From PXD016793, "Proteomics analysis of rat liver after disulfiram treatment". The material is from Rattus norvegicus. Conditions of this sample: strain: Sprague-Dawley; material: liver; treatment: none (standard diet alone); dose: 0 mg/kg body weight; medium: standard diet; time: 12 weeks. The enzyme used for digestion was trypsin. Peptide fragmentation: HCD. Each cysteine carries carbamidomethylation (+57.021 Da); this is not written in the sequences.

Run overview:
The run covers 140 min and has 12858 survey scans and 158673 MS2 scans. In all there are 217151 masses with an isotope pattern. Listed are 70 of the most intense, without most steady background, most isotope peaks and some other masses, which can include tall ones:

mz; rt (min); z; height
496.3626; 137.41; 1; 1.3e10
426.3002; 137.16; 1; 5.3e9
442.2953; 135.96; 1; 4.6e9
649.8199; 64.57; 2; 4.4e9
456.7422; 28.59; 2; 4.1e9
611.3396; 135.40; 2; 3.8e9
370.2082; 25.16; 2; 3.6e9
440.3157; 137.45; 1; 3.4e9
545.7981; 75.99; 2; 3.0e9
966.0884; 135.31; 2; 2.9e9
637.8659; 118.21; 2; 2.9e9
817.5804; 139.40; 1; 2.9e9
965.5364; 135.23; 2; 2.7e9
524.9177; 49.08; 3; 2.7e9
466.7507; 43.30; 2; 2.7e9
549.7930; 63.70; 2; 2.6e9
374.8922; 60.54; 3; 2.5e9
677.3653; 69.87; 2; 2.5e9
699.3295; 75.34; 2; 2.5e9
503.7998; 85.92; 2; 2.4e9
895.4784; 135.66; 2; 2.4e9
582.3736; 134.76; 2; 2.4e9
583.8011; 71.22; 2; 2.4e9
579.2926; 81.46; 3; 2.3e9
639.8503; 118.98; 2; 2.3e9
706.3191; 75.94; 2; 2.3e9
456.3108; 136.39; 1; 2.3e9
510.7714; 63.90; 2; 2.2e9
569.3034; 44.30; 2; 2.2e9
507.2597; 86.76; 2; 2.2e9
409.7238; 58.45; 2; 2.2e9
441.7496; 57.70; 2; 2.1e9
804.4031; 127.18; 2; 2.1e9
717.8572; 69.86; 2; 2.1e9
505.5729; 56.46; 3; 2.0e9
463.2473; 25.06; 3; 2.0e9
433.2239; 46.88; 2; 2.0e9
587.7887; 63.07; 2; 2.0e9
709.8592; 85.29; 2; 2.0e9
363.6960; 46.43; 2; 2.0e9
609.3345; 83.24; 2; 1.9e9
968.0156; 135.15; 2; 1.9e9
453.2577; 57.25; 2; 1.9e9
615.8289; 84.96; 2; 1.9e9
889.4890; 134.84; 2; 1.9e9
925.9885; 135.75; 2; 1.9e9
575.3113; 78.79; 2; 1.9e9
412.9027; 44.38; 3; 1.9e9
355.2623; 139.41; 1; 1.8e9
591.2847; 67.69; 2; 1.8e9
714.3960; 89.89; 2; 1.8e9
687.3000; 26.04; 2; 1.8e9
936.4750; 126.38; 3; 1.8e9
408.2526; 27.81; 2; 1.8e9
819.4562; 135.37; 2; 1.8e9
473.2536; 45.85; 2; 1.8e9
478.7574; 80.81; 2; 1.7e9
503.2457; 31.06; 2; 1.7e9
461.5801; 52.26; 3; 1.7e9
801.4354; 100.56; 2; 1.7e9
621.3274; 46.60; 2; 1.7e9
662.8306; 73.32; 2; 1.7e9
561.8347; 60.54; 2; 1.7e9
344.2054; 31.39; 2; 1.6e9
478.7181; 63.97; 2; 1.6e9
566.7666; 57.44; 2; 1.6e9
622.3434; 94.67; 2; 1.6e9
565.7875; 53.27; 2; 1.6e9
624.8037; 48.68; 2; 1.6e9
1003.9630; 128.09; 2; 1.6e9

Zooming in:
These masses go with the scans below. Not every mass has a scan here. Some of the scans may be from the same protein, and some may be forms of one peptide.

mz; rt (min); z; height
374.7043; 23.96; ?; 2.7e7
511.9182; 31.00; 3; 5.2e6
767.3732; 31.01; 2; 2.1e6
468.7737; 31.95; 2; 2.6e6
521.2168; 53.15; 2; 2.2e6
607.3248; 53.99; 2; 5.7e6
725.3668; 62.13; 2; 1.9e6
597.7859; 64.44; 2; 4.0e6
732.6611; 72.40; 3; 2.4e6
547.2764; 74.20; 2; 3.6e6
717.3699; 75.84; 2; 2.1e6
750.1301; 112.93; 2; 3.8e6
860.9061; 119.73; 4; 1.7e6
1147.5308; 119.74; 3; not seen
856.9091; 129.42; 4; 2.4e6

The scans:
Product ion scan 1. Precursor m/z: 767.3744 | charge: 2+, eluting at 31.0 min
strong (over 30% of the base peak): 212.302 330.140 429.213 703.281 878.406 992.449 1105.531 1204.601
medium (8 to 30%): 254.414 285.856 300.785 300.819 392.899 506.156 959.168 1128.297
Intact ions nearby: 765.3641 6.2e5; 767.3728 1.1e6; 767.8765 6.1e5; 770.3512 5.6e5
Peptide call: NSQVLNDEETEKK
Reliability: 0.90
Protein: Transmembrane protein 176B (Tmem176b, Q925D4)
Annotation: b3 330.140; y9 1105.531; y8 992.449; y10 1204.601; y7 878.406

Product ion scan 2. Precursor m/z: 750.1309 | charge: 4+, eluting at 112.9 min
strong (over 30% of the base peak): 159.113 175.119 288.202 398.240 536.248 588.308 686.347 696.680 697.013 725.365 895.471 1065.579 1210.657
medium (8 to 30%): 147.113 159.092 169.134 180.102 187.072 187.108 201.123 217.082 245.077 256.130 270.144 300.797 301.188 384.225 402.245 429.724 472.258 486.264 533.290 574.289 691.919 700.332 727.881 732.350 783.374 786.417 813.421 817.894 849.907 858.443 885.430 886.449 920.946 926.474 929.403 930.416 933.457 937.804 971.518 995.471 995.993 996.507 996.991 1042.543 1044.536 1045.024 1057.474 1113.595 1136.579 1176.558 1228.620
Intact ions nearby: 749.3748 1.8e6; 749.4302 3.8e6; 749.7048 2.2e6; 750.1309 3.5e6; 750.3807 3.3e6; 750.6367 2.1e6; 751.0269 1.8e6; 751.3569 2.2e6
Peptide call: none found

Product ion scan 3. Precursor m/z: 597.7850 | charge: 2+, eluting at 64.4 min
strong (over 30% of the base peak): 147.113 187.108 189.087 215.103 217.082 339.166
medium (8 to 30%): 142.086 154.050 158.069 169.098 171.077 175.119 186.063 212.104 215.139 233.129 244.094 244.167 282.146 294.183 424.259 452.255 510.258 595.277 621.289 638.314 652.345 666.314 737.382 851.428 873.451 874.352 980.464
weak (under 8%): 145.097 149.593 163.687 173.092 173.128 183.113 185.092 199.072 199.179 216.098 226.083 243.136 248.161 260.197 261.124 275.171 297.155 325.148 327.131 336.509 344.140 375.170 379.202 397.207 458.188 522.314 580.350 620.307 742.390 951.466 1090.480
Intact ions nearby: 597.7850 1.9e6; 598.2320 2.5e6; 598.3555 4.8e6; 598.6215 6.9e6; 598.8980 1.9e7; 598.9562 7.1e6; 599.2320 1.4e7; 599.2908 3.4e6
Peptide call: DVENVQSEFK
Reliability: 0.99
Protein: Similar to 9230105E10Rik protein (Trim5, F7FKX1)
Annotation: a2 187.108; y1 147.113; b2 215.103; y8 980.464; y2 294.183; y7 851.428; y4 510.258; y5 638.314; y6 737.382; y5-NH3 621.289; b3 344.140; y5-H2O 620.307; b4 458.188

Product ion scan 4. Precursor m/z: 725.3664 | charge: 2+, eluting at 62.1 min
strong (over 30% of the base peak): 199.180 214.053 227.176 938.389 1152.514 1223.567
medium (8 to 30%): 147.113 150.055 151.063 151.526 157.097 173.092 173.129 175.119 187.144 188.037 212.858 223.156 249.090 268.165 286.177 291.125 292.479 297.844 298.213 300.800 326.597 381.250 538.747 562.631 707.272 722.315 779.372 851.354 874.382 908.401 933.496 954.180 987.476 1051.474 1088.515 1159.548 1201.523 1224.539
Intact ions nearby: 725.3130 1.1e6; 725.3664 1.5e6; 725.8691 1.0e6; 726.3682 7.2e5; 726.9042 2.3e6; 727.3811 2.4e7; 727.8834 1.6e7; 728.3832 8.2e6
Peptide call: ILATLSENNM[+15.9949]EAK
Reliability: 0.99
Protein: Large ribosomal subunit protein mL46 (Mrpl46, Q5RK00)
Annotation: a2 199.180; b2 227.176; y8 938.389; y11 1223.567; y10 1152.514; y9 1051.474; internal-LAT-H2O 268.165; y1 147.113; internal-AT 173.092; b4-H2O 381.250; internal-LAT 286.177; y6 722.315; b3 298.213; y9-CH4SO 987.476; y7 851.354

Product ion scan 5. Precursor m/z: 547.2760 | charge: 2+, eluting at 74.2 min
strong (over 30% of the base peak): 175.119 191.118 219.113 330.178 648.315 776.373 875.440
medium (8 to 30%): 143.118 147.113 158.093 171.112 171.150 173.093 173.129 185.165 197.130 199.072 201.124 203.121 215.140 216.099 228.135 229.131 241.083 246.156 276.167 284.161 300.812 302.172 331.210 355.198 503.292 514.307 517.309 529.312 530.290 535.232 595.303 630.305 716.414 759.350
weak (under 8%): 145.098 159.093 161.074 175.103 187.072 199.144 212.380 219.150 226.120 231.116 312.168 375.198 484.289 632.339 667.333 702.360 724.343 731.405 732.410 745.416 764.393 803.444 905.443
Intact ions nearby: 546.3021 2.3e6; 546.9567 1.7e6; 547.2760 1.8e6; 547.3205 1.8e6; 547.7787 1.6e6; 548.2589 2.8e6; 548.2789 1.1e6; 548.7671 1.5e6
Peptide call: AFVQLCAER
Reliability: 0.99
Protein: Glutamine-dependent NAD(+) synthetase (Nadsyn1, Q812E8)
Annotation: y1 175.119; a2 191.118; y6 776.373; b2 219.113; y5 648.315; y7 875.440; y4 535.232; y1-NH3 158.093; y5-H2O 630.305; y6-NH3 759.350; internal-VQ 228.135; y3 375.198

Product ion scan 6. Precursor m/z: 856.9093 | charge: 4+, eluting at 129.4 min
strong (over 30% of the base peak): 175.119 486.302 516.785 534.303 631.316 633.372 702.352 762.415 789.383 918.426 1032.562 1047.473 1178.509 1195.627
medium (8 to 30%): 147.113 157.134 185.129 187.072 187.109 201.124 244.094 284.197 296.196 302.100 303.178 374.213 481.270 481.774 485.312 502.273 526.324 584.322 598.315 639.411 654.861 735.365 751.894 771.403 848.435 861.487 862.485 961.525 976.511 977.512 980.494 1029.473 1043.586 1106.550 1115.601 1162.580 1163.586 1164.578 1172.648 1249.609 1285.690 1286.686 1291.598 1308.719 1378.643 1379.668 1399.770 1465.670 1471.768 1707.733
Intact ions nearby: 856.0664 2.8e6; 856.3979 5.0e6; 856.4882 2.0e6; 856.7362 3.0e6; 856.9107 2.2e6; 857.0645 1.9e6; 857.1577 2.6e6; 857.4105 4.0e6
Peptide call: AFIHHELLAYLYSSADQSSLMEESAEQAQR
Reliability: 0.99
Protein: Dynamin-2 (Dnm2, P39052)
Annotation: y7 789.383; y9 1047.473; b9 1032.562; y10 1178.509; y8 918.426; y1 175.119; y5 631.316; y6 702.352; b9^2+ 516.785; b10 1195.627; y4 502.273; internal-LA 185.129; y3 374.213; b10^2+ 598.315; b7 848.435; b11 1308.719; y2 303.178; b8 961.525; b11^2+ 654.861; internal-SL 201.124; internal-AD 187.072; y12 1378.643; internal-LA-CO 157.134; y11 1291.598; b8^2+ M+1 481.774; b17^2+ 980.494; internal-DQ 244.094; b6 735.365; b8^2+ 481.270; b12 1471.768; y13 1465.670; y9-H2O 1029.473

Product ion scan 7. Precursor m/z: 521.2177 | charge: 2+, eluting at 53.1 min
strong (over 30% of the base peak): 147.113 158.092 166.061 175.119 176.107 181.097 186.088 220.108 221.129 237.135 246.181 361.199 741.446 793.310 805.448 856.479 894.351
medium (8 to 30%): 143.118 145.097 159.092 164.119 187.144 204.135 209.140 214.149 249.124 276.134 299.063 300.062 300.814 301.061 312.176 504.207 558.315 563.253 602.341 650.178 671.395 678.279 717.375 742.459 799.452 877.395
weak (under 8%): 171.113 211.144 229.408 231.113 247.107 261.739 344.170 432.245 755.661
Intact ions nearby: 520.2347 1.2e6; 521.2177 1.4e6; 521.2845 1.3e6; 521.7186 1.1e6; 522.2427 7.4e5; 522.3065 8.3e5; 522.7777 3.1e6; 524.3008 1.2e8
Peptide call: FTDDSDWR
Reliability: 0.99
Protein: Transmembrane protein 176B (Tmem176b, Q925D4)
Annotation: y2 361.199; y1-NH3 158.092; y6 793.310; y1 175.119; a2 221.129; y7 894.351; y5 678.279; y4 563.253; imm W 159.092; b2 249.124; b2-H2O 231.113; y2-NH3 344.170

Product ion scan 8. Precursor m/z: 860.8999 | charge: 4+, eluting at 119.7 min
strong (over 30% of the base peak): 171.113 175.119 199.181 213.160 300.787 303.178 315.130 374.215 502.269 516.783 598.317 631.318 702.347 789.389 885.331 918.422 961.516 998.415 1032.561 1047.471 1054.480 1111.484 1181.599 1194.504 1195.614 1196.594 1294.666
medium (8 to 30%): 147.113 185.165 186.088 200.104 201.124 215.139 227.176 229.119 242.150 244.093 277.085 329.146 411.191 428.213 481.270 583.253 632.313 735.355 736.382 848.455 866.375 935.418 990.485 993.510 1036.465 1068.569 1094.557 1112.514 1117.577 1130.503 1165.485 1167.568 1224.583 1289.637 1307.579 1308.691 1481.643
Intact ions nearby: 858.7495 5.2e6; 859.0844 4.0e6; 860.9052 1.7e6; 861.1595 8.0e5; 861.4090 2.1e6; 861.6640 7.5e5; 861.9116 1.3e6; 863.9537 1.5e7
Relative to scan 6, this peptide measures about 15.96 Da heavier. Shared peaks include that scan's y2, y3, y4, y5, y6, y7, y8 and y9. Shifted by that mass: that scan's y11 to 1307.579, y13 to 1481.643.
Peptide call: AFIHHELLAYLYSSADQSSLM[+15.9949]EESAEQAQR
Reliability: 0.90
Protein: Dynamin-2 (Dnm2, P39052)
Annotation: y7 789.389; b9 1032.561; y9 1047.471; b10 1195.614; y1 175.119; y8 918.422; y6 702.347; y5 631.318; y4 502.269; internal-ADQ 315.130; b9^2+ 516.783; y10 1194.504; b10^2+ 598.317; y3 374.215; b8 961.516; y2 303.178; internal-LL-CO 199.181; internal-M[+15.9949]E 277.085; y13 1481.643; b6 735.355; b11 1308.691; b7 848.455; y10-CH4SO 1130.503; y11 1307.579; internal-QA 200.104; b8^2+ 481.270; internal-DQ 244.093; internal-SL 201.124; internal-LL 227.176; internal-AEQ 329.146; b12^2+ 736.382

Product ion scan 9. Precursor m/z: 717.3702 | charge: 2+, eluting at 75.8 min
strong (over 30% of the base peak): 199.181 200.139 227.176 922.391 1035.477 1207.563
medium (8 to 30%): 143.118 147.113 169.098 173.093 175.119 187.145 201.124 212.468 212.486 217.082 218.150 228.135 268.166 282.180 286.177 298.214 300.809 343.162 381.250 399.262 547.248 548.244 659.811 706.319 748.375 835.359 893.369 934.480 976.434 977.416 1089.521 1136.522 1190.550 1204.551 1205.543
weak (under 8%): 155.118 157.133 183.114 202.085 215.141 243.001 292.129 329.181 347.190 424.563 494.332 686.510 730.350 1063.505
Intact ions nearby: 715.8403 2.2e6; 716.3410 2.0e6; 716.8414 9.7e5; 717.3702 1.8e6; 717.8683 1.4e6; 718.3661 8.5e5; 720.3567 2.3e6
Compared with scan 4, this peptide measures about 15.99 Da lighter. The peaks in common include scan 4's b2, b3 and y1. Shifted by that mass: that scan's y6 to 706.319, y7 to 835.359, y8 to 922.391, y9 to 1035.477, y10 to 1136.522.
Peptide call: ILATLSENNMEAK
Reliability: 0.99
Protein: Large ribosomal subunit protein mL46 (Mrpl46, Q5RK00)
Annotation: a2 199.181; b2 227.176; y11 1207.563; y8 922.391; y9 1035.477; y2-H2O 200.139; y10 1136.522; internal-LAT-H2O 268.166; y1 147.113; b4-H2O 381.250; b3 298.214; y7 835.359; internal-LAT 286.177; y6 706.319; b4 399.262; y2 218.150; internal-AT 173.093; internal-SE 217.082; y2-NH3 201.124; internal-TL-CO 187.145; y11-NH3 1190.550; b5-H2O 494.332; y3 347.190; internal-TL 215.141; y3-H2O 329.181

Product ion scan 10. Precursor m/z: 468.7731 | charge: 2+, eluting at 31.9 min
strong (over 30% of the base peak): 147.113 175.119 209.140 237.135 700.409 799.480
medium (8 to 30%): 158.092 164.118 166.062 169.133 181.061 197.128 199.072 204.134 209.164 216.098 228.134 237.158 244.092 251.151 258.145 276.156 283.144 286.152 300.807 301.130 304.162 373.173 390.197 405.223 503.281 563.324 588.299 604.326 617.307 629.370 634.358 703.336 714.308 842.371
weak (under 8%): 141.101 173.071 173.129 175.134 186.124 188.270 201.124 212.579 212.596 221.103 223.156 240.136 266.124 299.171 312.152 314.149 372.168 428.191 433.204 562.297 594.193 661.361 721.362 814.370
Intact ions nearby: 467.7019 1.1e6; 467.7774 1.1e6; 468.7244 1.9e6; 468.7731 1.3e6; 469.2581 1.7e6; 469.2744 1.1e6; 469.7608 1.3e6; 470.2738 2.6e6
Peptide call: HVANIVQR
Reliability: 0.98
Protein: Similar to 9230105E10Rik protein (Trim5, F7FKX1)
Annotation: y6 700.409; a2 209.140; b2 237.135; y7 799.480; y1 175.119; y5 629.370; y1-NH3 158.092; y2-NH3 286.152; b6 634.358; internal-ANI 299.171

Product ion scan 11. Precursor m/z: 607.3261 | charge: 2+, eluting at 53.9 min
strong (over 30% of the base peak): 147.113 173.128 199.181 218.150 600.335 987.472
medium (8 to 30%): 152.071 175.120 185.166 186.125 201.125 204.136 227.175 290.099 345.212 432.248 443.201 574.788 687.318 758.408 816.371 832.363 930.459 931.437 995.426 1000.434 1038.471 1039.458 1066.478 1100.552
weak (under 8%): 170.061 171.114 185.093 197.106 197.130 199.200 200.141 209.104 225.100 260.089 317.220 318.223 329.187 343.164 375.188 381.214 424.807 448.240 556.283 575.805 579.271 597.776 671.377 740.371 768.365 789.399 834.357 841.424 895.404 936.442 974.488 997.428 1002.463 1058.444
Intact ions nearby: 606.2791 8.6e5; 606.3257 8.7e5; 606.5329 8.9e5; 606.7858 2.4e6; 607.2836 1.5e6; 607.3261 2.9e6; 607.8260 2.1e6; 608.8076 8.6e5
Peptide call: LLGGDSAPASPTK
Reliability: 0.99
Protein: Transmembrane protein 176B (Tmem176b, Q925D4)
Annotation: y11 987.472; a2 199.181; y6 600.335; y1 147.113; b2 227.175; y3 345.212; y8 758.408; y4 432.248; y10 930.459; y12 1100.552; y7 671.377; internal-LG 171.114; internal-GDS 260.089; internal-SP 185.093

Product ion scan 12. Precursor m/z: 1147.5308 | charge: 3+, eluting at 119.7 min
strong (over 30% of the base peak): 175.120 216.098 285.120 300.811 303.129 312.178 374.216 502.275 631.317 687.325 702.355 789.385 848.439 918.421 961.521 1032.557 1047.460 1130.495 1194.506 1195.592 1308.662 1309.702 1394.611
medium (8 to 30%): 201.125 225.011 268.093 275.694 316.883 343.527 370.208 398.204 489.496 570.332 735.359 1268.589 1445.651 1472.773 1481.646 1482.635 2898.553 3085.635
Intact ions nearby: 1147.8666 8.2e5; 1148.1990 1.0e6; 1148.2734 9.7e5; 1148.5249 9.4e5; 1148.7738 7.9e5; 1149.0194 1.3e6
Same neutral mass as scan 8, at another charge and at about the same time. Recurring here: that scan's y4, y5, y6, y7, y8, y9, y10 and y13.
Peptide call: AFIHHELLAYLYSSADQSSLM[+15.9949]EESAEQAQR
Reliability: 0.90
Protein: Dynamin-2 (Dnm2, P39052)
Annotation: b9 1032.557; internal-QSS-H2O 285.120; y9 1047.460; y7 789.385; y10 1194.506; internal-QS 216.098; y5 631.317; y3 374.216; y1 175.120; y12 1394.611; b8 961.521; internal-QSS 303.129; y4 502.275; y8 918.421; b7 848.439; y6 702.355; y13 1481.646; b6 735.359; internal-SL 201.125

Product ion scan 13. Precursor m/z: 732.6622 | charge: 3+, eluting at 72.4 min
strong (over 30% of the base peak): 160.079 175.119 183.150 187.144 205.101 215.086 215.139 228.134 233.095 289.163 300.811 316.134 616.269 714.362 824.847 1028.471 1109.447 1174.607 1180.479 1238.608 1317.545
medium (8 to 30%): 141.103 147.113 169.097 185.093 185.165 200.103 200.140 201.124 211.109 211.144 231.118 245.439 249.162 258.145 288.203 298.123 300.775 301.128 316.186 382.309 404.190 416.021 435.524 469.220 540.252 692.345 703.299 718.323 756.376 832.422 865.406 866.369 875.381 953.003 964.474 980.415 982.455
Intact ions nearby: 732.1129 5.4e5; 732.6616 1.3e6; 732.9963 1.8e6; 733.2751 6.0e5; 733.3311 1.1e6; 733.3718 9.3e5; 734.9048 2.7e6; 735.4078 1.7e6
Peptide call: MTTLTPAYHAENYSPDDNR
Reliability: 0.99
Protein: Glutamine-dependent NAD(+) synthetase (Nadsyn1, Q812E8)
Annotation: y2 289.163; a2 205.101; b3-H2O 316.134; y10 1180.479; y5 616.269; y1 175.119; b2-H2O 215.086; y11 1317.545; y14^2+ 824.847; y9 1109.447; b2 233.095; y8 980.415; y15^2+ 875.381; y7 866.369; y6 703.299; y3 404.190; y17^2+ 982.455; internal-TTL 316.186; internal-PAYH 469.220

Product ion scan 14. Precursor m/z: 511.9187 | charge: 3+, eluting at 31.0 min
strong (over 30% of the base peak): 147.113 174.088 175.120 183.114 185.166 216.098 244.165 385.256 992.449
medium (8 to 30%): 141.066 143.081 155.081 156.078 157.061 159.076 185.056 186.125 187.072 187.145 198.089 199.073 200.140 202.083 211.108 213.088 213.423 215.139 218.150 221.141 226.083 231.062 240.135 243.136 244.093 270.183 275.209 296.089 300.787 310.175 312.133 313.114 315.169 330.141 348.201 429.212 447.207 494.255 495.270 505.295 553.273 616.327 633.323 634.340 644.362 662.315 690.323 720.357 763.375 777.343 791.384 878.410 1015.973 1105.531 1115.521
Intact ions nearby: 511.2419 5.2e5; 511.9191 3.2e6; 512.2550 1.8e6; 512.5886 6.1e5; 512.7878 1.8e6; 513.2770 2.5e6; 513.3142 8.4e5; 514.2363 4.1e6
The same neutral mass as scan 1, in a different charge state and at about the same time. Shared peaks include scan 1's b3, y7, y8 and y9.
Peptide call: NSQVLNDEETEKK
Reliability: 0.99
Protein: Transmembrane protein 176B (Tmem176b, Q925D4)
Annotation: y1 147.113; y8 992.449; a2 174.088; y6 763.375; y5 634.340; y2 275.209; y4 505.295; y7 878.410; b2 202.083; b2-NH3 185.056; y5-H2O 616.327; y9 1105.531; b3 330.141; b4 429.212; internal-SQV 315.169; b3-H2O 312.133; b3-NH3 313.114; y9^2+ 553.273

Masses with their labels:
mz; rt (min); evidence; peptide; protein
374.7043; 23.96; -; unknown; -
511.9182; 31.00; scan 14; NSQVLNDEETEKK; Tmem176b
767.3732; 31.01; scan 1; NSQVLNDEETEKK; Tmem176b
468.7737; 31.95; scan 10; HVANIVQR; Trim5
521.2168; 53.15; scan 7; FTDDSDWR; Tmem176b
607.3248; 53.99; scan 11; LLGGDSAPASPTK; Tmem176b
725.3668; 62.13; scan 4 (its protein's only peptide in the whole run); ILATLSENNM[+15.9949]EAK; Mrpl46 (rests on one peptide)
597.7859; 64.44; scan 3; DVENVQSEFK; Trim5
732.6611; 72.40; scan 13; MTTLTPAYHAENYSPDDNR; Nadsyn1
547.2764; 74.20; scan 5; AFVQLCAER; Nadsyn1
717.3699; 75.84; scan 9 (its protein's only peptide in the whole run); ILATLSENNMEAK; Mrpl46 (rests on one peptide)
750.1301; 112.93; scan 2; unknown; -
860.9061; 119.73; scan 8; AFIHHELLAYLYSSADQSSLM[+15.9949]EESAEQAQR; Dnm2
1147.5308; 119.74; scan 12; AFIHHELLAYLYSSADQSSLM[+15.9949]EESAEQAQR; Dnm2
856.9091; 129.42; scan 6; AFIHHELLAYLYSSADQSSLMEESAEQAQR; Dnm2

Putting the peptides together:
- Scans 1, 7, 11 and 14: 3 peptides of Transmembrane protein 176B (Tmem176b, Q925D4). These scans cover residues 176-183 and 231-256 of its 263 residues.
- Scans 3 and 10: 2 peptides of Similar to 9230105E10Rik protein (Trim5, F7FKX1). These scans cover residues 72-79 and 178-187 of its 511 residues.
- Scans 5 and 13: 2 peptides of Glutamine-dependent NAD(+) synthetase (Nadsyn1, Q812E8). These scans cover residues 549-557 and 650-668 of its 725 residues.